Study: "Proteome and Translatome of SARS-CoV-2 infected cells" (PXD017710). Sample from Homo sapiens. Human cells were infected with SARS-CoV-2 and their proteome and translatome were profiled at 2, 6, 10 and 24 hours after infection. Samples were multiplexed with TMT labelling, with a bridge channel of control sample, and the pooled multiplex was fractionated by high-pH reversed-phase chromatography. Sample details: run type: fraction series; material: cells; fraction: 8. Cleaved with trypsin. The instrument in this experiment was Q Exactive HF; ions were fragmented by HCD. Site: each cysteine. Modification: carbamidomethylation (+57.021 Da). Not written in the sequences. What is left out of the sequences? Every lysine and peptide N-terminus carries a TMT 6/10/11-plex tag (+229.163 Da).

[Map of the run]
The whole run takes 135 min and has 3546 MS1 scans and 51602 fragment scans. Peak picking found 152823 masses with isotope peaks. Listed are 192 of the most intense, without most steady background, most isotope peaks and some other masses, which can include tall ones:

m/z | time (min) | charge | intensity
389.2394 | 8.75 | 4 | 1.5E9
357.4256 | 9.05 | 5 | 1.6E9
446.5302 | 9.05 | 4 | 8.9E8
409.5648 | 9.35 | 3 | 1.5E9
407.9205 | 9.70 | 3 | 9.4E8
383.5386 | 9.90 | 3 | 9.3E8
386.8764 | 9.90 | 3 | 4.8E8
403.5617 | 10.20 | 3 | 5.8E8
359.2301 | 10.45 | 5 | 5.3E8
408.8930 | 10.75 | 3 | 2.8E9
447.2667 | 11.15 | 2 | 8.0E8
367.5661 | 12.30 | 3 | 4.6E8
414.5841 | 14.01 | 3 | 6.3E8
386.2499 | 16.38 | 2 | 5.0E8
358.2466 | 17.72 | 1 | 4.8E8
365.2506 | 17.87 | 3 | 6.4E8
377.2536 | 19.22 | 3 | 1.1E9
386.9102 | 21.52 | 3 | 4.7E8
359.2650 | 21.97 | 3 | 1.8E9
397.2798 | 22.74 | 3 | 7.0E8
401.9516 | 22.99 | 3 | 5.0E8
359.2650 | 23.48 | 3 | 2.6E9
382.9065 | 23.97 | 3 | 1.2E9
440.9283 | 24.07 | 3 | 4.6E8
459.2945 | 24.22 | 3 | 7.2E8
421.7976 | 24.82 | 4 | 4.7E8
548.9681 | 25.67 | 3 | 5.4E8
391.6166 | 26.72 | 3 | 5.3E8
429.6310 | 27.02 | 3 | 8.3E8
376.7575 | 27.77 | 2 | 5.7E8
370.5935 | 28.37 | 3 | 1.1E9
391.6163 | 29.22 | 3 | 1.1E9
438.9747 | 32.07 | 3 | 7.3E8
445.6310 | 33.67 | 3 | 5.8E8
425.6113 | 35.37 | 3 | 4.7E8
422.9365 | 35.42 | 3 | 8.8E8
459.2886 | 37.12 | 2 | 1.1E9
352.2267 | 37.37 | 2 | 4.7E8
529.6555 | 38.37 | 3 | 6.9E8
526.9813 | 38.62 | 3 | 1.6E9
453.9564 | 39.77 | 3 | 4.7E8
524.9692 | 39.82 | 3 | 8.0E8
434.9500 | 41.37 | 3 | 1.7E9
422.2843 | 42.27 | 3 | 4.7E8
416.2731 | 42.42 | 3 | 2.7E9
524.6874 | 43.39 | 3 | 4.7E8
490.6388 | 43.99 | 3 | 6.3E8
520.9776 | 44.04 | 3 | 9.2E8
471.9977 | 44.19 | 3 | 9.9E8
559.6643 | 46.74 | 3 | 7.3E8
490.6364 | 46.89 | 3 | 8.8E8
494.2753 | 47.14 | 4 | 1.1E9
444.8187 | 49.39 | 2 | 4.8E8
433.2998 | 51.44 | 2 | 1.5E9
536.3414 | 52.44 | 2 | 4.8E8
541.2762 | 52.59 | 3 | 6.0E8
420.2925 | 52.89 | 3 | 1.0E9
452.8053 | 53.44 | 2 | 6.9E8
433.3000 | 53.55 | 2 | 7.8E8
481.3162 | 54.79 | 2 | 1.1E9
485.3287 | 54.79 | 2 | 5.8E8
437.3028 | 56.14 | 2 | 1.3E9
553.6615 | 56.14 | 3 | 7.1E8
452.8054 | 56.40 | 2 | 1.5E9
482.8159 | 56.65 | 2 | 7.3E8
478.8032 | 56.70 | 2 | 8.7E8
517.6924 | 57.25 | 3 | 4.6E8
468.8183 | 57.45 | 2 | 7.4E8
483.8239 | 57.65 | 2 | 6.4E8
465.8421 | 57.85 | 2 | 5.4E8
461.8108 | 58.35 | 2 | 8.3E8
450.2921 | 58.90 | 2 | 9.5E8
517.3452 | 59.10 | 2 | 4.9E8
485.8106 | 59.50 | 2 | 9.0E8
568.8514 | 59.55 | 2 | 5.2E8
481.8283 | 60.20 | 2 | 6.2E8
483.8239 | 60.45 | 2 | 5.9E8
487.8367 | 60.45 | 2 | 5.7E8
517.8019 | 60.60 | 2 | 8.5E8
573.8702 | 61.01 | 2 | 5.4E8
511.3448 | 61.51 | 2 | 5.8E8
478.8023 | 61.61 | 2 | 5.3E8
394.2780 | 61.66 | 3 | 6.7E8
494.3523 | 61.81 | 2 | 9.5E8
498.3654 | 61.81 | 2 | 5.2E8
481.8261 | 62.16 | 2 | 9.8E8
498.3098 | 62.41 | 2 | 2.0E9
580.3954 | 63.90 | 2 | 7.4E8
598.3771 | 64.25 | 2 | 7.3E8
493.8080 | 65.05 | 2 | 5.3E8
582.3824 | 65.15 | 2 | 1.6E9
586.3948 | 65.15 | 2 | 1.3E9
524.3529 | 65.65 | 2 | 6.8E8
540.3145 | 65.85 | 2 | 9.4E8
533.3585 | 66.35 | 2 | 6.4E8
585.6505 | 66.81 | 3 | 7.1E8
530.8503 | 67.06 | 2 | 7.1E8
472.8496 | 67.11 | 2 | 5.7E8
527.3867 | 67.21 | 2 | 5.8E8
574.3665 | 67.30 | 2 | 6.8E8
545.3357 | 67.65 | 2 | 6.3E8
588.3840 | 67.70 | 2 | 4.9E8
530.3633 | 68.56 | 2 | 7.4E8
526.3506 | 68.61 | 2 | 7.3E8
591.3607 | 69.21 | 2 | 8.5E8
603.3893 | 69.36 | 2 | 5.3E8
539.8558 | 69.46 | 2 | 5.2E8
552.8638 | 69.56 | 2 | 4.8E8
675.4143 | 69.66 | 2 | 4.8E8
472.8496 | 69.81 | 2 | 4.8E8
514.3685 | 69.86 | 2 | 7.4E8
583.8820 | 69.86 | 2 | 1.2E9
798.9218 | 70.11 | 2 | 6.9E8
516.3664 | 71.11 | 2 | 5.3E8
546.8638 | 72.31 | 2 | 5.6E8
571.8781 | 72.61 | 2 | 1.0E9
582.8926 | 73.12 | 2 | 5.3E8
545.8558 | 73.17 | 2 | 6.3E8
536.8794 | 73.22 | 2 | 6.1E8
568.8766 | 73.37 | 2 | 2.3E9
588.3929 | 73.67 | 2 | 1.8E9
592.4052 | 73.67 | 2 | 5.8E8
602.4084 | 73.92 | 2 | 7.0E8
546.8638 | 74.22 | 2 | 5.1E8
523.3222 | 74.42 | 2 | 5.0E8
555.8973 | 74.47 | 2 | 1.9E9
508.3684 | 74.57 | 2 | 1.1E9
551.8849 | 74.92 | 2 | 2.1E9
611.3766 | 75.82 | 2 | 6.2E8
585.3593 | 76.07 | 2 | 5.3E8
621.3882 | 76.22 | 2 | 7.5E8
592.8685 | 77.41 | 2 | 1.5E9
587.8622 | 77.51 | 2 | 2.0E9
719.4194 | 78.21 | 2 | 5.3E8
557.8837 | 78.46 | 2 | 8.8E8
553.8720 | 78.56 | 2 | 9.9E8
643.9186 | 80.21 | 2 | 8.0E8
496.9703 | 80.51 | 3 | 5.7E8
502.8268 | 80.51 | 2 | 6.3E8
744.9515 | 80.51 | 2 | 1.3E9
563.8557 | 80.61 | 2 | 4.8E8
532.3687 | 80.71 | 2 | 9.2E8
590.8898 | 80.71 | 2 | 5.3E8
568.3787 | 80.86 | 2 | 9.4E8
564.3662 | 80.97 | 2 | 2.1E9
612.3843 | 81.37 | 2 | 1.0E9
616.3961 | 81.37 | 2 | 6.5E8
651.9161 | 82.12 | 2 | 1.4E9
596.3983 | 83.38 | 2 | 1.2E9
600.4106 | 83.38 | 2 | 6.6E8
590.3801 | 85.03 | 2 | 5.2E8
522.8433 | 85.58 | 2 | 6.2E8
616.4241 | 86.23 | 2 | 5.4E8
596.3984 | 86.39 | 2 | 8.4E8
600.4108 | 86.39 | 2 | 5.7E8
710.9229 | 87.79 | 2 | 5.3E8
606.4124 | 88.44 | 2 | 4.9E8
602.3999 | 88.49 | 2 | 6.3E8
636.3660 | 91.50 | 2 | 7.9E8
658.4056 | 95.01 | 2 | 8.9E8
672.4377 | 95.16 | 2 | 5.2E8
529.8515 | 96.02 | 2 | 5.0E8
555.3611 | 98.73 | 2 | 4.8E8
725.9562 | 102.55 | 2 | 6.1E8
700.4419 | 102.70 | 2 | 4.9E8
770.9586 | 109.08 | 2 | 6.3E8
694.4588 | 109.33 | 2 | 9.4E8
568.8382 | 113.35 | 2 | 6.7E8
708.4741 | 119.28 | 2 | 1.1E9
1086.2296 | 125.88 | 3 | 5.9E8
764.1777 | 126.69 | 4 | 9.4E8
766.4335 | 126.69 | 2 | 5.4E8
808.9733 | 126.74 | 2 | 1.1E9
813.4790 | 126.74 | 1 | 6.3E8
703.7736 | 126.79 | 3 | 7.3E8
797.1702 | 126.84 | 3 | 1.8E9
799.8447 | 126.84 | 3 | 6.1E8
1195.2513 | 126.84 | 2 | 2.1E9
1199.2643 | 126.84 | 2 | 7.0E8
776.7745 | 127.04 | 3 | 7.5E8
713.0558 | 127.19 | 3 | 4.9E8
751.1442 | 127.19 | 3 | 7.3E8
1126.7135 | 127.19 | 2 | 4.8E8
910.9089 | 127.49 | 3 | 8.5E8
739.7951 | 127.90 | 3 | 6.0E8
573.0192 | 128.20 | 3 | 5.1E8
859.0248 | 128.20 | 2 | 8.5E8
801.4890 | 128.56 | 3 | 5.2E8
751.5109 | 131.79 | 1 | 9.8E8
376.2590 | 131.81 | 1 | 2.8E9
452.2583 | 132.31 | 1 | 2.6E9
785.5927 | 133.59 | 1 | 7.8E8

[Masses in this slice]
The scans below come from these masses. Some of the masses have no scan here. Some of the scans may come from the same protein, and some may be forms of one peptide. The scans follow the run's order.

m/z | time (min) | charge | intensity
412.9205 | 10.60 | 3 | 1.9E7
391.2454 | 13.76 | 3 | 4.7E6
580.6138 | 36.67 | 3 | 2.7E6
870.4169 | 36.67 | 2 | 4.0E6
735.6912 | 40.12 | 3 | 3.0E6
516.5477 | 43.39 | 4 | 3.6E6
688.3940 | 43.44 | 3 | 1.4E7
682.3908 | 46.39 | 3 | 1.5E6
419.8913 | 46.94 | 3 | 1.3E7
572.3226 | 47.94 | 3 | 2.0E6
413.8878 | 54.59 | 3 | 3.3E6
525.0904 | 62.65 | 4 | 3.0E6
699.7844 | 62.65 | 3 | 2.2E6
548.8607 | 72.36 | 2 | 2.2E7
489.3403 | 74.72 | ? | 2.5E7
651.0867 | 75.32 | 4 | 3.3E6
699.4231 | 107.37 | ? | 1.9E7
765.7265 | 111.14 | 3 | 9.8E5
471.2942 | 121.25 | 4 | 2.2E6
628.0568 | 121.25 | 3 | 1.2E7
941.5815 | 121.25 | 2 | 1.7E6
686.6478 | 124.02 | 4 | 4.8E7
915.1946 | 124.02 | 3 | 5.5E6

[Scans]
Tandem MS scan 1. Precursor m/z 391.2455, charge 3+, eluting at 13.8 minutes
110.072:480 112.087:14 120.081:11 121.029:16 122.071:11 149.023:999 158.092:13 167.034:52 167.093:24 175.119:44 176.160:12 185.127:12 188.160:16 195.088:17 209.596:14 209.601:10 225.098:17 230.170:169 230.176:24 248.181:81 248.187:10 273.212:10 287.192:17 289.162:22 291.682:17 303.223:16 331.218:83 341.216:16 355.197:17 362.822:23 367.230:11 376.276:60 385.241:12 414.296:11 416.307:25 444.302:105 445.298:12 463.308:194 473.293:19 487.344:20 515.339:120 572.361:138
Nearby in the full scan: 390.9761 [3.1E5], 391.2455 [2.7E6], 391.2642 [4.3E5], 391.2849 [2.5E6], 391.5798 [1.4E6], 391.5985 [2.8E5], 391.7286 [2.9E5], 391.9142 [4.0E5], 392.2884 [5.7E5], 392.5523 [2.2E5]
Peptide candidates:
1) TLAGHSK (near certain, 99%)
Source protein: Notchless protein homolog 1 (NLE1, Q9NVX2)
Matched peaks: imm. H = 110.07; int. GH-CO = 167.09; int. LA = 185.13; int. GH = 195.09; int. HS = 225.10; tag ion = 230.17; y(3)-H2O 2+ = 291.68; a(1) = 303.22; b(1) = 331.22; y(1) = 376.28; prec-H2O 3+ = 385.24; a(2) = 416.31; b(2) = 444.30; y(2)-H2O = 445.30; y(2) = 463.31; a(3) = 487.34; b(3) = 515.34; b(4) = 572.36

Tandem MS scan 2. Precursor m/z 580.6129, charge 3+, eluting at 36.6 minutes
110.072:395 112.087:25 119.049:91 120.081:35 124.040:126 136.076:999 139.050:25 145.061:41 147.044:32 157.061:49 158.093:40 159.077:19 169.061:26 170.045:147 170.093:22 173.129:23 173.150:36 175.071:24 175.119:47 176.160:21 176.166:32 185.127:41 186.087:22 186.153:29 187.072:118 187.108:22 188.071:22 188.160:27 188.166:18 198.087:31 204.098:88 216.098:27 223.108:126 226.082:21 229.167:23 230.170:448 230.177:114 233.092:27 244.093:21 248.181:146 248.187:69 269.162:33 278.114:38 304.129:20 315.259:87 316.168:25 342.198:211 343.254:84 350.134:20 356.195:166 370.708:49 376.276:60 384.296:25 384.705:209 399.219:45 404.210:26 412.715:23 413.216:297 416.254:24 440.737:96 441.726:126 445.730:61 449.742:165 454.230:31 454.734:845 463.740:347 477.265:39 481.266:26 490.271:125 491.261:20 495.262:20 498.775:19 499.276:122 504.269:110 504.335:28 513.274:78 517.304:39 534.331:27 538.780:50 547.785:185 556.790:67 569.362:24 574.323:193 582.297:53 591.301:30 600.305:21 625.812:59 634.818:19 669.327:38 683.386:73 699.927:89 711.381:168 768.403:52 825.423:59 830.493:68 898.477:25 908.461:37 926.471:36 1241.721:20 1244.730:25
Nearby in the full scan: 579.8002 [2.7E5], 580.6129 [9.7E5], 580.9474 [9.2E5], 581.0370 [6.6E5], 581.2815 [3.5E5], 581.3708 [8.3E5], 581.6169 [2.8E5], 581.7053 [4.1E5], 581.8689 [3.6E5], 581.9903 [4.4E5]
Peptide candidates:
1) WTGHGGTVSSSSYNA (near certain, 99%)
Source protein: 6-phosphogluconate dehydrogenase, decarboxylating (PGD, P52209)
Matched peaks: imm. H = 110.07; imm. Y = 136.08; int. SS-H2O = 157.06; int. TG = 159.08; int. SS = 175.07; y(2)-H2O = 186.09; y(2)-NH3 = 187.07; int. VS = 187.11; int. GGT-H2O = 198.09; y(2) = 204.10; int. GGT = 216.10; tag ion = 230.17; int. YN = 278.11; y(3)-NH3 = 350.13; b(4) 2+ = 356.20; b(5) 2+ = 384.71; b(6)-H2O 2+ = 404.21; b(6) 2+ = 413.22; b(1) = 416.25; b(7)-H2O 2+ = 454.73; b(7) 2+ = 463.74; b(8)-H2O 2+ = 504.27; b(8) 2+ = 513.27; b(2) = 517.30; b(9)-H2O 2+ = 547.79; b(9) 2+ = 556.79; b(3) = 574.32; b(10)-H2O 2+ = 591.30; b(10) 2+ = 600.31; b(11)-H2O 2+ = 634.82; a(4) = 683.39; b(4) = 711.38; b(5) = 768.40; b(6) = 825.42; a(7) = 898.48; b(7)-H2O = 908.46; b(7) = 926.47

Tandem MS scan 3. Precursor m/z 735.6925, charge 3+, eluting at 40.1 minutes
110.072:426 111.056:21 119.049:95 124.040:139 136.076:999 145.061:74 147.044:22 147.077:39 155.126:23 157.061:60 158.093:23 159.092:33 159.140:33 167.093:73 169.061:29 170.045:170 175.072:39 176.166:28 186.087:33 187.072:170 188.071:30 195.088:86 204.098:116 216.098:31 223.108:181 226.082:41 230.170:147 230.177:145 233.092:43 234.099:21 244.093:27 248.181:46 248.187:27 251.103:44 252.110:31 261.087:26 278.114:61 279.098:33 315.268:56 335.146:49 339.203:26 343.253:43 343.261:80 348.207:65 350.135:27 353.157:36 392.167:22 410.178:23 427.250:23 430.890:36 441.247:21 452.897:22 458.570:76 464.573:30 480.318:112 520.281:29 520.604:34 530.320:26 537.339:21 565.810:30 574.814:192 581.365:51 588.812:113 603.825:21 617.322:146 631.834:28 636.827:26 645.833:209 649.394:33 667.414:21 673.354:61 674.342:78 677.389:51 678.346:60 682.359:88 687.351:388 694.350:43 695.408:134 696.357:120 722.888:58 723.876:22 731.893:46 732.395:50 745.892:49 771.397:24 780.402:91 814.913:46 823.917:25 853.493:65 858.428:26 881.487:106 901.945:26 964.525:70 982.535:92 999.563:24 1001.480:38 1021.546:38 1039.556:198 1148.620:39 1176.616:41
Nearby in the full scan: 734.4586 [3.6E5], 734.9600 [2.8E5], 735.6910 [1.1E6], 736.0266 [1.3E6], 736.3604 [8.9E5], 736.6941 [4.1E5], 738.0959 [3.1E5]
Against scan 2, the neutral mass is about 465.24 Da heavier. Shared peaks include scan 2's y(2). Moved by the same mass, divided by the ion's charge: that scan's b(1) to 881.49 (b(5) here), b(2) to 982.54 (b(6) here), b(3) to 1039.56 (b(7) here), b(4) to 1176.62 (b(8) here), b(4) 2+ to 588.81 (b(8) 2+ here).
Peptide candidates:
1) IHTNWTGHGGTVSSSSYNA (near certain, 99%)
Source protein: 6-phosphogluconate dehydrogenase, decarboxylating (PGD, P52209)
Matched peaks: imm. H = 110.07; imm. Y = 136.08; int. SS-CO = 147.08; int. SS-H2O = 157.06; imm. W = 159.09; int. GH-CO = 167.09; int. SS = 175.07; y(2)-H2O = 186.09; y(2)-NH3 = 187.07; int. GH = 195.09; y(2) = 204.10; int. TN = 216.10; int. SY-CO = 223.11; tag ion = 230.17; int. SY-H2O = 233.09; int. SY = 251.10; int. GHG = 252.11; int. YN = 278.11; int. HTN-H2O = 335.15; b(4)-H2O 2+ = 339.20; b(1) = 343.25; b(4) 2+ = 348.21; y(3)-NH3 = 350.14; int. HTN = 353.16; b(5) 2+ = 441.25; b(2) = 480.32; b(7) 2+ = 520.28; b(3) = 581.37; b(8) 2+ = 588.81; b(9) 2+ = 617.32; b(10)-H2O 2+ = 636.83; b(10) 2+ = 645.83; a(4) = 667.41; b(11)-H2O 2+ = 687.35; b(4) = 695.41; b(11) 2+ = 696.36; b(12) 2+ = 745.89; b(13)-H2O 2+ = 780.40; b(14)-H2O 2+ = 823.92; a(5) = 853.49; b(5) = 881.49; b(6)-H2O = 964.53; b(6) = 982.54; b(17) 2+ = 1001.48; b(7)-H2O = 1021.55; b(7) = 1039.56; a(8) = 1148.62; b(8) = 1176.62

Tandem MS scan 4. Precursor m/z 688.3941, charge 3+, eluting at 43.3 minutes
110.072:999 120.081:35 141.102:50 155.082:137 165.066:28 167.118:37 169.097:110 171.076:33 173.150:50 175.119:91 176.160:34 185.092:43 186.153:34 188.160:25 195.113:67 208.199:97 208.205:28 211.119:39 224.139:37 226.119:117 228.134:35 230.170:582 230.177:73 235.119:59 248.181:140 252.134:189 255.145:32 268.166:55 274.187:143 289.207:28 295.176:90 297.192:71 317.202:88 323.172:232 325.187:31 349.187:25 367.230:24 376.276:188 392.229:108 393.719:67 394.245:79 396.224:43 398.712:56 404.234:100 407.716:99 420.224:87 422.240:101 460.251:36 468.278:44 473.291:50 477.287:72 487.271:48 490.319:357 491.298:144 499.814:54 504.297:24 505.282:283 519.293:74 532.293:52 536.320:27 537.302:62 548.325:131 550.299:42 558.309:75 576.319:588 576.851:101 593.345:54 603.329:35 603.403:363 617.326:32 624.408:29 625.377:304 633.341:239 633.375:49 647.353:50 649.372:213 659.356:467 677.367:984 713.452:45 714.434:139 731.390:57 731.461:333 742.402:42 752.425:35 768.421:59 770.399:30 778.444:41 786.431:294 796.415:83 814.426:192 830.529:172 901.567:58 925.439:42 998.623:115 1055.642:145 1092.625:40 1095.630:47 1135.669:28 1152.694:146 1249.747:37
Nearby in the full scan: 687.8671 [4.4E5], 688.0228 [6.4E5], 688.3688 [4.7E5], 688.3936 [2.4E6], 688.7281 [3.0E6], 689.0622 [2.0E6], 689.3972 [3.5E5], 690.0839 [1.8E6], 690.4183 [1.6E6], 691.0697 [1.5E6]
Peptide candidates:
1) SSTATHPPGPAVQLNK (near certain, 99%)
Source protein: Ribosomal RNA processing protein 1 homolog B (RRP1B, Q14684)
Matched peaks: imm. H = 110.07; int. PA-CO = 141.10; int. PG = 155.08; int. PP-CO = 167.12; int. PA = 169.10; int. PP = 195.11; int. GPA = 226.12; int. VQ = 228.13; tag ion = 230.17; int. HP = 235.12; int. PPG = 252.13; int. PAV = 268.17; a(1) = 289.21; b(1) = 317.20; int. PGPA = 323.17; int. GPAV = 325.19; int. PPGP = 349.19; y(1) = 376.28; int. PAVQ = 396.22; b(6)-H2O 2+ = 398.71; b(2) = 404.23; b(6) 2+ = 407.72; int. PPGPA = 420.22; int. PGPAV = 422.24; y(2)-NH3 = 473.29; a(3) = 477.29; b(3)-H2O = 487.27; y(2) = 490.32; y(7)-NH3 2+ = 491.30; y(7) 2+ = 499.81; b(3) = 505.28; int. PPGPAV = 519.29; a(4) = 548.33; int. PGPAVQ = 550.30; b(4)-H2O = 558.31; b(4) = 576.32; y(9) 2+ = 576.85; y(3) = 603.40; b(11) 2+ = 617.33; y(10) 2+ = 625.38; a(5) = 649.37; b(5)-H2O = 659.36; b(5) = 677.37; y(4)-H2O = 713.45; y(4)-NH3 = 714.43; y(4) = 731.46; a(6) = 786.43; b(6)-H2O = 796.42; b(6) = 814.43; y(5) = 830.53; y(6) = 901.57; y(7) = 998.62; y(8) = 1055.64; y(9)-NH3 = 1135.67; y(9) = 1152.69; y(10) = 1249.75

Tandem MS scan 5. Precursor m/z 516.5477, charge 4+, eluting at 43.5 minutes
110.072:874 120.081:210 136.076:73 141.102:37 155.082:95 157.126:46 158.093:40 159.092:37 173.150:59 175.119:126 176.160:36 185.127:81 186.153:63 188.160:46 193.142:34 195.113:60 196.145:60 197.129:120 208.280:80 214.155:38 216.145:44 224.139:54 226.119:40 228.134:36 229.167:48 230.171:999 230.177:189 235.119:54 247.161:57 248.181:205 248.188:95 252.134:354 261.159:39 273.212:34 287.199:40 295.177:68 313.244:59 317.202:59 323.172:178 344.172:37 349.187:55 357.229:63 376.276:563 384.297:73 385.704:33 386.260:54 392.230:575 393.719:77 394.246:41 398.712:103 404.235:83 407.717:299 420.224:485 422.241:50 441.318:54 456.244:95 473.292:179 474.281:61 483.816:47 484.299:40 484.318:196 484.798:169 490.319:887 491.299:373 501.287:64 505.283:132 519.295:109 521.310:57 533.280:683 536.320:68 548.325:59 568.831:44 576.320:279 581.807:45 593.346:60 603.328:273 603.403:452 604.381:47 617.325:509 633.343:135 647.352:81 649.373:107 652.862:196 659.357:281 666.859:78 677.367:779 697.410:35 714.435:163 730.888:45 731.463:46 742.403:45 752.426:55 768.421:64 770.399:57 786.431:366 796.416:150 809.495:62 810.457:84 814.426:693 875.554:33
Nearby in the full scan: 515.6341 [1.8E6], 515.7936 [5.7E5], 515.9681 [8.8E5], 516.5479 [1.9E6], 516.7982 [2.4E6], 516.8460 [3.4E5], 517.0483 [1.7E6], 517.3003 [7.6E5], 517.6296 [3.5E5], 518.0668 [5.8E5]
The same neutral mass as scan 4, in a different charge state and at about the same time. Shared peaks include scan 4's b(5), b(6), b(6) 2+, b(11) 2+, y(1), y(2), y(3) and y(4).
Peptide candidates:
1) SSTATHPPGPAVQLNK (near certain, 99%)
Source protein: Ribosomal RNA processing protein 1 homolog B (RRP1B, Q14684)
Matched peaks: imm. H = 110.07; int. PG = 155.08; int. PP = 195.11; int. GPA = 226.12; int. VQ = 228.13; tag ion = 230.17; int. HP = 235.12; int. PPG = 252.13; b(1) = 317.20; int. PGPA = 323.17; int. PPGP = 349.19; y(1) = 376.28; b(6)-H2O 2+ = 398.71; b(2) = 404.24; b(6) 2+ = 407.72; int. PPGPA = 420.22; int. PGPAV = 422.24; b(7) 2+ = 456.24; y(2)-NH3 = 473.29; y(2) = 490.32; y(7)-NH3 2+ = 491.30; b(3) = 505.28; int. PPGPAV = 519.30; b(9) 2+ = 533.28; a(4) = 548.33; b(4) = 576.32; b(10) 2+ = 581.81; y(3) = 603.40; b(11) 2+ = 617.33; a(5) = 649.37; b(5)-H2O = 659.36; b(12) 2+ = 666.86; b(5) = 677.37; y(4)-NH3 = 714.44; b(13) 2+ = 730.89; y(4) = 731.46; a(6) = 786.43; b(6)-H2O = 796.42; b(6) = 814.43

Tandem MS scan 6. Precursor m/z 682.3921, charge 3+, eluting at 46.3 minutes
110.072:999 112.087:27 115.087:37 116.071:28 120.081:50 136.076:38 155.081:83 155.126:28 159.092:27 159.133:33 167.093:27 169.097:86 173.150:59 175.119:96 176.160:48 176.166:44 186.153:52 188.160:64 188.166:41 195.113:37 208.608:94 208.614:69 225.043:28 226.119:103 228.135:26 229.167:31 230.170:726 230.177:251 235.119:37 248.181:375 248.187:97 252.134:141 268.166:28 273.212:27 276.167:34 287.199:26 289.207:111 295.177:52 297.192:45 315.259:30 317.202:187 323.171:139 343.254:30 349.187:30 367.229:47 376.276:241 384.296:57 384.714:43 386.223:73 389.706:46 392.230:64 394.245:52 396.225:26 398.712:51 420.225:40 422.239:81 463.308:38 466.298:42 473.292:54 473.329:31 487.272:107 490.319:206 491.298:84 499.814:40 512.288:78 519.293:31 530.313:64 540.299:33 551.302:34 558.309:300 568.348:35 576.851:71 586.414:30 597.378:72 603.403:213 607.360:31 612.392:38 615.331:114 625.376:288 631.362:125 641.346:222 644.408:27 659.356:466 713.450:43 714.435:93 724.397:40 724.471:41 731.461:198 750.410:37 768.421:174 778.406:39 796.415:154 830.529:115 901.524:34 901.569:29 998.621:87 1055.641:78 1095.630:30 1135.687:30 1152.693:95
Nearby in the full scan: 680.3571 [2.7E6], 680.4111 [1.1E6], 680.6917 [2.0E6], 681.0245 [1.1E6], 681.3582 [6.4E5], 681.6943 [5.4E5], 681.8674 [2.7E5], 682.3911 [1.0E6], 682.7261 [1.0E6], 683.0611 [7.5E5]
Against scan 4, this peptide measures about 18.01 Da lighter. Recurring here: scan 4's y(5), y(6), y(7), y(7) 2+, y(8), y(9), y(9) 2+ and y(10) 2+. Shifted by that mass: that scan's b(2) to 386.22, b(3) to 487.27, b(4) to 558.31, b(5) to 659.36, b(6) to 796.42.
Peptide candidates:
1) SS(-18.01)TATHPPGPAVQLNK (likely, 70%)
2) SST(-18.01)ATHPPGPAVQLNK (long shot, 15%)
Source protein: Ribosomal RNA processing protein 1 homolog B (RRP1B, Q14684)
Matched peaks, assuming the first: imm. H = 110.07; int. PG = 155.08; int. PA = 169.10; int. PP = 195.11; int. GPA = 226.12; int. VQ = 228.14; tag ion = 230.17; int. HP = 235.12; int. PPG = 252.13; int. PAV = 268.17; a(1) = 289.21; b(1) = 317.20; int. PGPA = 323.17; int. PPGP = 349.19; y(1) = 376.28; b(2) = 386.22; b(6)-H2O 2+ = 389.71; int. PAVQ = 396.23; b(6) 2+ = 398.71; int. PPGPA = 420.23; int. PGPAV = 422.24; y(2)-NH3 = 473.29; b(3) = 487.27; y(2) = 490.32; y(7)-NH3 2+ = 491.30; y(7) 2+ = 499.81; int. PPGPAV = 519.29; a(4) = 530.31; b(4)-H2O = 540.30; b(4) = 558.31; y(9) 2+ = 576.85; y(3) = 603.40; y(10) 2+ = 625.38; a(5) = 631.36; b(5)-H2O = 641.35; b(5) = 659.36; y(4)-H2O = 713.45; y(4)-NH3 = 714.44; y(4) = 731.46; a(6) = 768.42; b(6)-H2O = 778.41; b(6) = 796.42; y(5) = 830.53; y(6) = 901.57; y(7) = 998.62; y(8) = 1055.64; y(9) = 1152.69

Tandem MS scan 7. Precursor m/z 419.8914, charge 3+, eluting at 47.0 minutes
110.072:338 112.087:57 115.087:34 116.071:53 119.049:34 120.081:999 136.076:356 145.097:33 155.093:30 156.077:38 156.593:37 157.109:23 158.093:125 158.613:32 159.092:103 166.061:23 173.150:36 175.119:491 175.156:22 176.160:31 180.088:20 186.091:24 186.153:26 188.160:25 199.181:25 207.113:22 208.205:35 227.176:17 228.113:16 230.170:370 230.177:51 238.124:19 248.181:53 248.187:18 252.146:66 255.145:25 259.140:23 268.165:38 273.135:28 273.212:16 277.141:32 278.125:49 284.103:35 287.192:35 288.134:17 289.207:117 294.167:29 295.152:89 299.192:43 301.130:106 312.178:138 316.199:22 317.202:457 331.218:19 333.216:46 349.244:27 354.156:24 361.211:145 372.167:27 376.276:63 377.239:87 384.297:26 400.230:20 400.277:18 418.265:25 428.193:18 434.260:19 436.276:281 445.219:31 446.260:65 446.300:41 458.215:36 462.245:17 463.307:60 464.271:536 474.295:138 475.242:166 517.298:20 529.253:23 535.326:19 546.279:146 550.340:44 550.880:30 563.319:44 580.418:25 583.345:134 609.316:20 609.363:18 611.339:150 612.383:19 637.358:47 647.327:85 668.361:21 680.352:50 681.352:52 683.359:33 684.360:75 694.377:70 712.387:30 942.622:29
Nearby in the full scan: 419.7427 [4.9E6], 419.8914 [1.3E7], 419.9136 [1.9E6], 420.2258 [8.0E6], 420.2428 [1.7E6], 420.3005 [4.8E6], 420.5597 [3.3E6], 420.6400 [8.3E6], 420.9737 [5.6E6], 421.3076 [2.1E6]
Peptide candidates:
1) SFFTAYHR (near certain, 99%)
Source protein: Fructosamine-3-kinase (FN3K, Q9H479)
Matched peaks: imm. H = 110.07; imm. R-NH3 = 112.09; imm. F = 120.08; imm. Y = 136.08; y(2) 2+ = 156.59; y(1)-H2O = 157.11; y(1)-NH3 = 158.09; y(1) = 175.12; tag ion = 230.17; y(3) 2+ = 238.12; int. YH-CO = 273.14; a(1) = 289.21; y(2)-H2O = 294.17; y(2)-NH3 = 295.15; int. YH = 301.13; y(2) = 312.18; b(1) = 317.20; int. AYH = 372.17; a(2) = 436.28; b(2)-H2O = 446.26; y(3)-NH3 = 458.22; b(2) = 464.27; y(3) = 475.24; y(4)-NH3 = 529.25; y(4) = 546.28; a(3) = 583.35; b(3) = 611.34; y(5) = 647.33; b(4)-H2O = 694.38; b(4) = 712.39

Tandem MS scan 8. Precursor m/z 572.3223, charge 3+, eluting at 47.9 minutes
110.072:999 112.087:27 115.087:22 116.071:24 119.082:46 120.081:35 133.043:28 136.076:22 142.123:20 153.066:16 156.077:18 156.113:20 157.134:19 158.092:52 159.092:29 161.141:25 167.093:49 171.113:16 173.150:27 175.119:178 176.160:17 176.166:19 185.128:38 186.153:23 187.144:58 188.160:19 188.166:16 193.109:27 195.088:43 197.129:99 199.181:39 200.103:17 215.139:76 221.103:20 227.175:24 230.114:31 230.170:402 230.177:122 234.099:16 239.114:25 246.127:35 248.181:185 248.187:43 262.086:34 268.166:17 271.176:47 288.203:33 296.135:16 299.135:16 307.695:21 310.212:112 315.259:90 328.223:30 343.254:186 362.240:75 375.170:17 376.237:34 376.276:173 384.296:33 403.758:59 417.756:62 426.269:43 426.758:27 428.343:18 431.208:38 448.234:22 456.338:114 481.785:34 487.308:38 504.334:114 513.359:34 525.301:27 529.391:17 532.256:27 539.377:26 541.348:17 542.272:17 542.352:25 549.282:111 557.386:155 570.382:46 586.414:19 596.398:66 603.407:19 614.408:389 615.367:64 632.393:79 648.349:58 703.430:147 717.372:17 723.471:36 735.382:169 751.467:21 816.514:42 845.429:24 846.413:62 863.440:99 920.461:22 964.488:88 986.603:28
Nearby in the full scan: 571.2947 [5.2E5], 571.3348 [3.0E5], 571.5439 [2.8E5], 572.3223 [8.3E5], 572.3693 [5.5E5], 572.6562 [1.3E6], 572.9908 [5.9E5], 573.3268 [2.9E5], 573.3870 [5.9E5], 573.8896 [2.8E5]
Peptide candidates:
1) ILTGHTQSVTCLR (near certain, 99%)
Source protein: Notchless protein homolog 1 (NLE1, Q9NVX2)
Matched peaks: imm. H = 110.07; imm. R-NH3 = 112.09; imm. C(cam) = 133.04; y(1)-NH3 = 158.09; int. GH-CO = 167.09; y(1) = 175.12; int. LT-CO = 187.14; int. GH = 195.09; int. LT-H2O = 197.13; int. LT = 215.14; int. HT-H2O = 221.10; int. TQ = 230.11; tag ion = 230.17; int. HT = 239.11; int. TC = 262.09; y(2)-NH3 = 271.18; y(2) = 288.20; int. TGH = 296.14; a(1) = 315.26; b(1) = 343.25; int. TCL = 375.17; b(5) 2+ = 376.24; b(6)-H2O 2+ = 417.76; b(6) 2+ = 426.76; a(2) = 428.34; y(3)-NH3 = 431.21; y(3) = 448.23; b(2) = 456.34; b(7)-H2O 2+ = 481.79; b(8)-H2O 2+ = 525.30; a(3) = 529.39; y(4)-NH3 = 532.26; b(3)-H2O = 539.38; y(9)-H2O 2+ = 542.27; y(4) = 549.28; b(3) = 557.39; a(4) = 586.41; b(4)-H2O = 596.40; b(4) = 614.41; y(5) = 648.35; y(6)-H2O = 717.37; a(5) = 723.47; y(6) = 735.38; b(5) = 751.47; y(7)-H2O = 845.43; y(7)-NH3 = 846.41; y(7) = 863.44; y(8) = 964.49

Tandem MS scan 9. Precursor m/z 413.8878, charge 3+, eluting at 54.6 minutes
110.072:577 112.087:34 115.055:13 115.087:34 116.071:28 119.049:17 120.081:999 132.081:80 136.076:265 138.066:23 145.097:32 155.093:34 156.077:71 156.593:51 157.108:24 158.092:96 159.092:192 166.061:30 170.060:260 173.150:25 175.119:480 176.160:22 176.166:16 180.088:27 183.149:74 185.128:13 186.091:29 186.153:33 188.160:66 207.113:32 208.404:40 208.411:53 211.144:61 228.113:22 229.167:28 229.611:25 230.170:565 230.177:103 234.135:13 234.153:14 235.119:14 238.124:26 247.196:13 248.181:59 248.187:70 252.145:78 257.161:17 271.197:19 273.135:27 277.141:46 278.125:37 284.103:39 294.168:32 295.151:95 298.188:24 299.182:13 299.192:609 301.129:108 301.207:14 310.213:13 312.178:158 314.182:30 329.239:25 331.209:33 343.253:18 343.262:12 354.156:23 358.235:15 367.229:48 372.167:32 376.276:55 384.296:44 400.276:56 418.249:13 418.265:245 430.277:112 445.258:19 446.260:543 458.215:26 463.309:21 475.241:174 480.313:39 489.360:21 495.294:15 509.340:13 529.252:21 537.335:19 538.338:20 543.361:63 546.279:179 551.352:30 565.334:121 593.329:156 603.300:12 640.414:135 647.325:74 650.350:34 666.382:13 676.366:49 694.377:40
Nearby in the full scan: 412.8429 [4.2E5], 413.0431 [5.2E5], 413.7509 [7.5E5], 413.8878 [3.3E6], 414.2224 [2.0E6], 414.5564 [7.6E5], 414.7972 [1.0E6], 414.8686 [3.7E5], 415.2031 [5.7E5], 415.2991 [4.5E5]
Against scan 7, this peptide measures about 18.01 Da lighter. Recurring here: scan 7's y(1), y(2), y(2) 2+, y(3), y(3) 2+, y(4) and y(5). Shifted by that mass: scan 7's b(1) to 299.19, b(2) to 446.26, b(3) to 593.33, b(4) to 694.38.
Peptide candidates:
1) S(-18.01)FFTAYHR (very likely, 90%)
Source protein: Fructosamine-3-kinase (FN3K, Q9H479)
Matched peaks: imm. H = 110.07; imm. R-NH3 = 112.09; imm. F = 120.08; imm. Y = 136.08; y(2) 2+ = 156.59; y(1)-H2O = 157.11; y(1)-NH3 = 158.09; y(1) = 175.12; y(3)-NH3 2+ = 229.61; tag ion = 230.17; y(3) 2+ = 238.12; a(1) = 271.20; int. YH-CO = 273.14; y(2)-H2O = 294.17; y(2)-NH3 = 295.15; b(1) = 299.19; int. YH = 301.13; y(2) = 312.18; int. AYH = 372.17; a(2) = 418.27; b(2) = 446.26; y(3)-NH3 = 458.22; y(3) = 475.24; y(4)-NH3 = 529.25; y(4) = 546.28; a(3) = 565.33; b(3) = 593.33; y(5) = 647.33; a(4) = 666.38; b(4)-H2O = 676.37; b(4) = 694.38

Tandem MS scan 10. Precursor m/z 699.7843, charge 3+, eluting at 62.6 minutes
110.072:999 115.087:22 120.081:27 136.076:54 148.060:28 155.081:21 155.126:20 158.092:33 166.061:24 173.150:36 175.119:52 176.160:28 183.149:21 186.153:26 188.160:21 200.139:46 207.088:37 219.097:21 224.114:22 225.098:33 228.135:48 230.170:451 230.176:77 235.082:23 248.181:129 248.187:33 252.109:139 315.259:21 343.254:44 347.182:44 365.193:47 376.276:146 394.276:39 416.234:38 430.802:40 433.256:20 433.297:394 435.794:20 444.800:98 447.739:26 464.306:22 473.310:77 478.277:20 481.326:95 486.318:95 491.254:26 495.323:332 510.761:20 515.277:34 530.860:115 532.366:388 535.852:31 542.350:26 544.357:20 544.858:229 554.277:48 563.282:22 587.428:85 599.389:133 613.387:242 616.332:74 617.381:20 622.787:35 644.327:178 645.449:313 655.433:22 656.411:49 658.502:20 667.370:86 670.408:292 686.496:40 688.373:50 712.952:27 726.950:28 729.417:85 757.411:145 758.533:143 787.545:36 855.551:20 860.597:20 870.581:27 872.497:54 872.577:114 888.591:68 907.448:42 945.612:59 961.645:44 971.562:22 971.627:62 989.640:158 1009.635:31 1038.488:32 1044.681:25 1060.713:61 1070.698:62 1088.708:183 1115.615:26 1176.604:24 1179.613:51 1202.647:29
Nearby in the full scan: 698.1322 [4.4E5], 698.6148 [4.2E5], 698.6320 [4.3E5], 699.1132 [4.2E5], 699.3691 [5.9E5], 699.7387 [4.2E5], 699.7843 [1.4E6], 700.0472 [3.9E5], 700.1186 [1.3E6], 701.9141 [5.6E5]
Peptide candidates:
1) KVTTTVHNIIVGK (near certain, 99%)
Source protein: Oxysterol-binding protein 1 (OSBP, P22059)
Matched peaks: imm. H = 110.07; int. NI-CO = 200.14; int. HN-CO = 224.11; int. NI = 228.14; tag ion = 230.17; int. HN = 252.11; int. HNI = 365.19; y(1) = 376.28; b(3) 2+ = 394.28; y(2) = 433.30; b(4)-H2O 2+ = 435.79; b(4) 2+ = 444.80; int. HNII = 478.28; b(5)-H2O 2+ = 486.32; b(5) 2+ = 495.32; y(3) = 532.37; b(6)-H2O 2+ = 535.85; b(6) 2+ = 544.86; b(1) = 587.43; b(7) 2+ = 613.39; y(4) = 645.45; a(2) = 658.50; b(8) 2+ = 670.41; b(2) = 686.50; b(9) 2+ = 726.95; y(5) = 758.53; b(3) = 787.55; y(6)-NH3 = 855.55; a(4) = 860.60; b(4)-H2O = 870.58; y(6) = 872.58; b(4) = 888.59; a(5) = 961.65; b(5)-H2O = 971.63; b(5) = 989.64; y(7) = 1009.64; a(6) = 1060.71; b(6)-H2O = 1070.70; b(6) = 1088.71

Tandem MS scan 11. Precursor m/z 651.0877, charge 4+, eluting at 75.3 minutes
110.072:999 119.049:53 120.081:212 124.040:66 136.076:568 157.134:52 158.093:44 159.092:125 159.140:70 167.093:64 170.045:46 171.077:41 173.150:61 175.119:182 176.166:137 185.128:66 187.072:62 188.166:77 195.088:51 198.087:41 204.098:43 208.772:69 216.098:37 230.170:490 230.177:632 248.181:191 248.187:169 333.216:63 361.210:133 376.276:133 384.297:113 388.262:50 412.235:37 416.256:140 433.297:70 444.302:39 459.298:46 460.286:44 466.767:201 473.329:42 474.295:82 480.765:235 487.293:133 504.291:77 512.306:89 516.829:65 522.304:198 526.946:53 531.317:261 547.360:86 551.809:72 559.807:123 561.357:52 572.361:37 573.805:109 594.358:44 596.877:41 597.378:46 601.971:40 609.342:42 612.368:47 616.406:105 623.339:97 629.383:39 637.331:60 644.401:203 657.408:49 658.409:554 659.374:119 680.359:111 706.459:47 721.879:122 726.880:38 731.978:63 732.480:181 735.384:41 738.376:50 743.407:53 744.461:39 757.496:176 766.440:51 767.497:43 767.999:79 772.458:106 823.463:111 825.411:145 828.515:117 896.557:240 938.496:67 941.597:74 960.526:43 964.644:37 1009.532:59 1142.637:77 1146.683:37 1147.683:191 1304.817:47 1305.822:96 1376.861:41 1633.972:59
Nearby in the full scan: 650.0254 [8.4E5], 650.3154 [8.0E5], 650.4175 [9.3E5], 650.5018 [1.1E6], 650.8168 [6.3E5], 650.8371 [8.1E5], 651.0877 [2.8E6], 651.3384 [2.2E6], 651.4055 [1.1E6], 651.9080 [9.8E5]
Peptide candidates:
1) TLQGHGHWVNTMALSTDYALR with an M+1 precursor (near certain, 99%)
Source protein: Notchless protein homolog 1 (NLE1, Q9NVX2)
Matched peaks: imm. H = 110.07; imm. Y = 136.08; y(1)-NH3 = 158.09; imm. W = 159.09; y(1) = 175.12; tag ion = 230.17; b(6) 2+ = 412.24; b(2) = 444.30; b(7) 2+ = 480.77; y(4)-H2O = 504.29; y(4) = 522.30; b(3) = 572.36; b(8) 2+ = 573.81; b(9) 2+ = 623.34; b(4) = 629.38; y(5) = 637.33; b(10) 2+ = 680.36; b(11)-H2O 2+ = 721.88; y(6) = 738.38; b(5) = 766.44; b(6) = 823.46; y(7) = 825.41; y(8) = 938.50; b(7) = 960.53; y(9) = 1009.53

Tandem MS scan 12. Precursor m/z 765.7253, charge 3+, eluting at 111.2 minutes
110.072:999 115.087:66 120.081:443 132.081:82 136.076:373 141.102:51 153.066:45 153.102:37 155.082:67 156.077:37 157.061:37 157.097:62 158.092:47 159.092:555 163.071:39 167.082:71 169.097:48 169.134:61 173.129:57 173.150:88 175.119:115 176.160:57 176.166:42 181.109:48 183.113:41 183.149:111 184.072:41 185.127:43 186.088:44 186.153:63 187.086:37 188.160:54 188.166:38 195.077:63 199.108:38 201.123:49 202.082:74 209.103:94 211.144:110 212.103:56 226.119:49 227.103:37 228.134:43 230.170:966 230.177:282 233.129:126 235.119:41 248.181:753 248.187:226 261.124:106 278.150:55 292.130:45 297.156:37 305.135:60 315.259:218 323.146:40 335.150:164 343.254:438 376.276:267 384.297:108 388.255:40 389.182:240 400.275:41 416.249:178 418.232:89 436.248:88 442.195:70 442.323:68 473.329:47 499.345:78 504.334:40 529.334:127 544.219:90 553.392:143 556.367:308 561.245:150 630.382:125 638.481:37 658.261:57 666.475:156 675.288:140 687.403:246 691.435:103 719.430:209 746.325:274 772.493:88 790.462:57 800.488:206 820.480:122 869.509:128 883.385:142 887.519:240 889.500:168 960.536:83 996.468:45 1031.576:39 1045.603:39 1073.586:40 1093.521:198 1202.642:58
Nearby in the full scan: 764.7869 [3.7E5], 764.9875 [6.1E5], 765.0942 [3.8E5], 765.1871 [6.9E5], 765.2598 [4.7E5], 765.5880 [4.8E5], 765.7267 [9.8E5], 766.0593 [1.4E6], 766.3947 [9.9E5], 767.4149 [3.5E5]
Peptide candidates:
1) WITGLSWEPLHANPECR (near certain, 99%)
Source protein: Notchless protein homolog 1 (NLE1, Q9NVX2)
Matched peaks: imm. H = 110.07; y(1)-NH3 = 158.09; imm. W = 159.09; y(1) = 175.12; tag ion = 230.17; int. HAN = 323.15; y(2) = 335.15; a(1) = 388.26; b(1) = 416.25; y(7) 2+ = 442.20; b(2) = 529.33; y(4)-NH3 = 544.22; y(4) = 561.25; b(3) = 630.38; y(5)-NH3 = 658.26; y(5) = 675.29; b(4) = 687.40; y(6) = 746.33; a(5) = 772.49; b(5) = 800.49; b(6)-H2O = 869.51; y(7) = 883.39; b(6) = 887.52; y(8) = 996.47; y(9) = 1093.52; b(8) = 1202.64

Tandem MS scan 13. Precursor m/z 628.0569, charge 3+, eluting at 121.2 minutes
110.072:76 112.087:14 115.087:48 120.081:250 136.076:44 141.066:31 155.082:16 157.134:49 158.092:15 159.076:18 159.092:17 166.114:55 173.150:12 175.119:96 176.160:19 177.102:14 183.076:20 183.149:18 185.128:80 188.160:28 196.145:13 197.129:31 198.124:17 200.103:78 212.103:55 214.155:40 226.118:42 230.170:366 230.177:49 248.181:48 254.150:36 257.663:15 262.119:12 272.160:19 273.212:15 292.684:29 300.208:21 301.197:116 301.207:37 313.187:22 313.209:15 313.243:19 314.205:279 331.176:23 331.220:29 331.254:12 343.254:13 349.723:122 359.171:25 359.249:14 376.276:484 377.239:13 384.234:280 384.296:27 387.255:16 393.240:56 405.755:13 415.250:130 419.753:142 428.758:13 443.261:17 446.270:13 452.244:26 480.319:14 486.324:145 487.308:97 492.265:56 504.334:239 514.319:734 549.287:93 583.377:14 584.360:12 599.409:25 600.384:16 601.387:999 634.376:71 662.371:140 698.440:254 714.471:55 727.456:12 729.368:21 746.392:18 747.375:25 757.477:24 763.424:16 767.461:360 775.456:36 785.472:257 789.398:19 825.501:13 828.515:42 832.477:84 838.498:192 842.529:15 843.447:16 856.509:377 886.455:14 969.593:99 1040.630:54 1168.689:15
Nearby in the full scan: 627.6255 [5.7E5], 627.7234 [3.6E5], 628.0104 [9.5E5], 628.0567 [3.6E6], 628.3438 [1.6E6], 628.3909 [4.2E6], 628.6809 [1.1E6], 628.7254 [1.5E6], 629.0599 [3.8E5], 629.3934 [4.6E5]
Peptide candidates:
1) ANVIASALAQIPQK (near certain, 99%)
Source protein: UDP-glucuronosyltransferase 2B7 (UGT2B7, P16662)
Matched peaks: int. AS-H2O = 141.07; int. IA-CO = 157.13; int. AS = 159.08; int. IA = 185.13; int. PQ-CO = 198.12; int. AQ = 200.10; int. PQ = 226.12; tag ion = 230.17; int. IAS-H2O = 254.15; int. IAS = 272.16; a(1) = 273.21; y(3)-NH3 2+ = 292.68; y(3) 2+ = 301.20; b(1) = 301.21; int. LAQ = 313.19; y(1)-NH3 = 359.25; y(1) = 376.28; a(2) = 387.26; b(2) = 415.25; a(3) = 486.32; y(2)-NH3 = 487.31; y(2) = 504.33; b(3) = 514.32; y(3)-H2O = 583.38; y(3)-NH3 = 584.36; y(3) = 601.39; b(5) = 698.44; y(4) = 714.47; a(6) = 757.48; b(6)-H2O = 767.46; b(6) = 785.47; y(5)-NH3 = 825.50; a(7) = 828.52; b(7)-H2O = 838.50; y(5) = 842.53; b(7) = 856.51; b(8) = 969.59; b(9) = 1040.63; b(10) = 1168.69

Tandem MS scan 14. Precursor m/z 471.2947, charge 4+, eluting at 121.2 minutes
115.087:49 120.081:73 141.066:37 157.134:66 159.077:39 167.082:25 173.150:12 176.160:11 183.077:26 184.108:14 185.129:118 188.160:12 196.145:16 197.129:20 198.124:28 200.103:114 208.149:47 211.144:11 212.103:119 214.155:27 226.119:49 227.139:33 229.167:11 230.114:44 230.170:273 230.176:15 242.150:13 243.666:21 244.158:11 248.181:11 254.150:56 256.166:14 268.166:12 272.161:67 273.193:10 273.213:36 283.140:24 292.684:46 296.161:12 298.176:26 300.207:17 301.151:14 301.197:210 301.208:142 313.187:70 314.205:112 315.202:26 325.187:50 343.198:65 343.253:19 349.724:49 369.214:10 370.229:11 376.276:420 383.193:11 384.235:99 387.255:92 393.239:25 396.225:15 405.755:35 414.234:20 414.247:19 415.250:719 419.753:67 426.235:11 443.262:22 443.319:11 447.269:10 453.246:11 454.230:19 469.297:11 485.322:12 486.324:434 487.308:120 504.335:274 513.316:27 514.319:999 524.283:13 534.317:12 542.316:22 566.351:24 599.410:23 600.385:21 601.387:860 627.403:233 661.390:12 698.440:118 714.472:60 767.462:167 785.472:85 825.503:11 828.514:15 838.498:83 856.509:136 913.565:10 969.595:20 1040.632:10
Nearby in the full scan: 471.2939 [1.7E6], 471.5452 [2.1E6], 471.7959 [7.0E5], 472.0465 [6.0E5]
Same neutral mass as scan 13, in a different charge state and at about the same time. Recurring here: that scan's b(7), b(8), b(9), y(1), y(2), y(3), y(3) 2+ and y(4).
Peptide candidates:
1) ANVIASALAQIPQK (near certain, 99%)
Source protein: UDP-glucuronosyltransferase 2B7 (UGT2B7, P16662)
Matched peaks: int. AS-H2O = 141.07; int. IA-CO = 157.13; int. AS = 159.08; int. IA = 185.13; int. PQ-CO = 198.12; int. AQ = 200.10; int. IP = 211.14; int. ASA-H2O = 212.10; int. QI-CO = 214.16; int. PQ = 226.12; int. ASA = 230.11; tag ion = 230.17; int. QI = 242.15; y(2)-NH3 2+ = 244.16; int. IAS-H2O = 254.15; int. ALA = 256.17; int. IAS = 272.16; a(1) = 273.21; y(3)-NH3 2+ = 292.68; y(3) 2+ = 301.20; b(1) = 301.21; int. LAQ = 313.19; int. IASA = 343.20; y(1) = 376.28; a(2) = 387.26; b(2) = 415.25; a(3) = 486.32; y(2)-NH3 = 487.31; y(2) = 504.34; b(3) = 514.32; a(4) = 599.41; y(3) = 601.39; b(4) = 627.40; b(5) = 698.44; y(4) = 714.47; b(6)-H2O = 767.46; b(6) = 785.47; y(5)-NH3 = 825.50; a(7) = 828.51; b(7)-H2O = 838.50; b(7) = 856.51; y(6) = 913.57; b(8) = 969.60; b(9) = 1040.63

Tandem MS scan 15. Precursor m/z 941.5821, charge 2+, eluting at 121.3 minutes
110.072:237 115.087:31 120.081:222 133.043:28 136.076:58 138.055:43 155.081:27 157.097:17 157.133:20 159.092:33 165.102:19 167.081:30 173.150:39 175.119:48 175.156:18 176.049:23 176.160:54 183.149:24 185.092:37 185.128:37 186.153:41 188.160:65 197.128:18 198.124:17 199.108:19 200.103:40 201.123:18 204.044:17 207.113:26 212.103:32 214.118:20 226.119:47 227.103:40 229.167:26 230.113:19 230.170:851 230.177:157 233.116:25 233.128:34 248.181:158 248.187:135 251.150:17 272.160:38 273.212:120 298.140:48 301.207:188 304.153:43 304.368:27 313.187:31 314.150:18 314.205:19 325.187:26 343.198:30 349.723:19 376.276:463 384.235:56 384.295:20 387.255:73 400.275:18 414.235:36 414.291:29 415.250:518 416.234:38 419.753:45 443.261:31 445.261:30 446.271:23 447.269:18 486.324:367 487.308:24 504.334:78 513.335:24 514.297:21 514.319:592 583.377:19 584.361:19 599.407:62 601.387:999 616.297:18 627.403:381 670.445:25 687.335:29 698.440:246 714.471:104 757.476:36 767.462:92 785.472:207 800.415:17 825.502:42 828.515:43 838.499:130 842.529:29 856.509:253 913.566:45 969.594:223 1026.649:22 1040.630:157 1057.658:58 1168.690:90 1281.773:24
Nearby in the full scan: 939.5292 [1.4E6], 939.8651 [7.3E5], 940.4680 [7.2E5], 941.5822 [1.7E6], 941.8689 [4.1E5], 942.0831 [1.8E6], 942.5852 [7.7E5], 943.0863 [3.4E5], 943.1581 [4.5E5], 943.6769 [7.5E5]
Same neutral mass as scan 14, in a different charge state and at about the same time. Recurring here: that scan's b(7), b(8), b(9), y(1), y(2), y(3), y(4) and y(6).
Peptide candidates:
1) ANVIASALAQIPQK (near certain, 99%)
Source protein: UDP-glucuronosyltransferase 2B7 (UGT2B7, P16662)
Matched peaks: int. IA-CO = 157.13; int. IA = 185.13; int. PQ-CO = 198.12; int. AQ = 200.10; int. ASA-H2O = 212.10; int. NV = 214.12; int. PQ = 226.12; int. ASA = 230.11; tag ion = 230.17; int. IAS = 272.16; a(1) = 273.21; b(1) = 301.21; int. LAQ = 313.19; int. IASA = 343.20; y(1) = 376.28; a(2) = 387.26; b(2) = 415.25; a(3) = 486.32; y(2)-NH3 = 487.31; y(2) = 504.33; b(3) = 514.32; y(3)-H2O = 583.38; y(3)-NH3 = 584.36; a(4) = 599.41; y(3) = 601.39; b(4) = 627.40; a(5) = 670.45; b(5) = 698.44; y(4) = 714.47; a(6) = 757.48; b(6)-H2O = 767.46; b(6) = 785.47; y(5)-NH3 = 825.50; a(7) = 828.52; b(7)-H2O = 838.50; y(5) = 842.53; b(7) = 856.51; y(6) = 913.57; b(8) = 969.59; y(7) = 1026.65; b(9) = 1040.63; b(10) = 1168.69; b(11) = 1281.77

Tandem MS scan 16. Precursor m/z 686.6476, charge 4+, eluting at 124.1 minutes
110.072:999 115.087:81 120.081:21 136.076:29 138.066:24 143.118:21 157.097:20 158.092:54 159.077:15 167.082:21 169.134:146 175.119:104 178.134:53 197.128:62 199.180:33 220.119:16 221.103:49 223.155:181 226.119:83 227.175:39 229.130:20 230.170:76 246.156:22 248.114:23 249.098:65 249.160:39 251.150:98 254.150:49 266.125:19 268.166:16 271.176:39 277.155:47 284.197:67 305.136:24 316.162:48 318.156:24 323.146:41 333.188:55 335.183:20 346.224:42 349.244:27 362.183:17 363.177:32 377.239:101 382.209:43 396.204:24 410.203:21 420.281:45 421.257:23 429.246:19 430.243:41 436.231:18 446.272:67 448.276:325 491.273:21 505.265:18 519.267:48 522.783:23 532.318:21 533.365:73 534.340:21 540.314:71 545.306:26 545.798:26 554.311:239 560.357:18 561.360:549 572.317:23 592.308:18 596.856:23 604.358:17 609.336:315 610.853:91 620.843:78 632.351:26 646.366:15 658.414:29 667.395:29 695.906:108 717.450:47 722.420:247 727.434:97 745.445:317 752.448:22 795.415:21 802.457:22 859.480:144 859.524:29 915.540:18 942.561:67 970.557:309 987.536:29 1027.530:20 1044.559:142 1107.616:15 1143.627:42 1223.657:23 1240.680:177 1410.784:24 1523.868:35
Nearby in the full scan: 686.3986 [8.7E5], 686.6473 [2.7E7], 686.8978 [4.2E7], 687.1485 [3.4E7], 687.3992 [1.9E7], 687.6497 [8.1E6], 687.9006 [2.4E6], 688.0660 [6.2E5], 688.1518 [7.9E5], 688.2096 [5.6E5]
Peptide candidates:
1) FALPSPQHILGLPVGQHIYLSAR (near certain, 99%)
Source protein: NADH-cytochrome b5 reductase 3 (CYB5R3, P00387)
Matched peaks: imm. H = 110.07; imm. F = 120.08; imm. Y = 136.08; int. VG = 157.10; y(1)-NH3 = 158.09; int. SA = 159.08; int. PV-CO = 169.13; y(1) = 175.12; int. PV = 197.13; int. IL-CO = 199.18; int. HI-CO = 223.16; int. PQ = 226.12; int. IL = 227.18; y(2)-NH3 = 229.13; tag ion = 230.17; y(2) = 246.16; int. IY-CO = 249.16; int. HI = 251.15; int. PVG = 254.15; int. QH = 266.13; int. GLP = 268.17; int. IY = 277.16; int. ILG = 284.20; y(3)-NH3 = 316.16; int. GQH = 323.15; y(3) = 333.19; a(1) = 349.24; int. PQH = 363.18; b(1) = 377.24; int. PVGQ = 382.21; int. PSPQ = 410.20; a(2) = 420.28; int. HILG = 421.26; y(4)-NH3 = 429.25; y(7) 2+ = 430.24; int. GQHI = 436.23; y(4) = 446.27; b(2) = 448.28; int. PVGQH = 519.27; y(9) 2+ = 522.78; a(3) = 533.37; b(8)-H2O 2+ = 545.31; b(8)-NH3 2+ = 545.80; b(8) 2+ = 554.31; b(3) = 561.36; y(10) 2+ = 572.32; y(5)-NH3 = 592.31; y(5) = 609.34; b(9) 2+ = 610.85; y(11) 2+ = 620.84; int. PVGQHI = 632.35; int. PQHILG = 646.37; b(4) = 658.41; b(10) 2+ = 667.40; b(11) 2+ = 695.91; a(5) = 717.45; y(6) = 722.42; b(5)-H2O = 727.43; b(5) = 745.45; b(12) 2+ = 752.45; y(7) = 859.48; a(7) = 942.56; b(7) = 970.56; y(8) = 987.54; y(9)-NH3 = 1027.53; y(9) = 1044.56; b(8) = 1107.62; y(10) = 1143.63; y(11)-NH3 = 1223.66; y(11) = 1240.68; y(13) = 1410.78; y(14) = 1523.87

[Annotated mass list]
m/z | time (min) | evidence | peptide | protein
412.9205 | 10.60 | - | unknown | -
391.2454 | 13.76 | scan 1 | TLAGHSK | NLE1
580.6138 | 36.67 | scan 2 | WTGHGGTVSSSSYNA | PGD
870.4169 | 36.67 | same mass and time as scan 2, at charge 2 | WTGHGGTVSSSSYNA | PGD
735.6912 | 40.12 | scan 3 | IHTNWTGHGGTVSSSSYNA | PGD
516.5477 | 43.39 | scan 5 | SSTATHPPGPAVQLNK | RRP1B
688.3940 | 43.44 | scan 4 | SSTATHPPGPAVQLNK | RRP1B
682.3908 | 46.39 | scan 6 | SS(-18.01)TATHPPGPAVQLNK (site uncertain) | RRP1B
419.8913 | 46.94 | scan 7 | SFFTAYHR | FN3K
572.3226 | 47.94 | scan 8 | ILTGHTQSVTCLR | NLE1
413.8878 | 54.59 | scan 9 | S(-18.01)FFTAYHR | FN3K
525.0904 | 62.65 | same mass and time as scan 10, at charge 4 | KVTTTVHNIIVGK | OSBP
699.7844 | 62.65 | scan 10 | KVTTTVHNIIVGK | OSBP
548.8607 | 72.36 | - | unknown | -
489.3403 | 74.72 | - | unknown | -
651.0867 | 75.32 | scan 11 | TLQGHGHWVNTMALSTDYALR with an M+1 precursor | NLE1
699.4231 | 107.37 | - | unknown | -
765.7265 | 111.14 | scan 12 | WITGLSWEPLHANPECR | NLE1
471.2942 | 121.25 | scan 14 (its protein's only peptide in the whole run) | ANVIASALAQIPQK | UGT2B7 (rests on one peptide)
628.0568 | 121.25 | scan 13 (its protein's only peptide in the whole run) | ANVIASALAQIPQK | UGT2B7 (rests on one peptide)
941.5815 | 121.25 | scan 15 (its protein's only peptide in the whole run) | ANVIASALAQIPQK | UGT2B7 (rests on one peptide)
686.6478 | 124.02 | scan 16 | FALPSPQHILGLPVGQHIYLSAR | CYB5R3
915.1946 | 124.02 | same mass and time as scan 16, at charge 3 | FALPSPQHILGLPVGQHIYLSAR | CYB5R3

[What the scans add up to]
- Scans 1, 8, 11 and 12: 4 peptides of Notchless protein homolog 1 (NLE1, Q9NVX2). These scans cover residues 194-217, 241-253 and 282-302 of its 485 residues.
- Scans 2 and 3: 2 peptides of 6-phosphogluconate dehydrogenase, decarboxylating (PGD, P52209). These scans cover residues 465-483 of its 483 residues.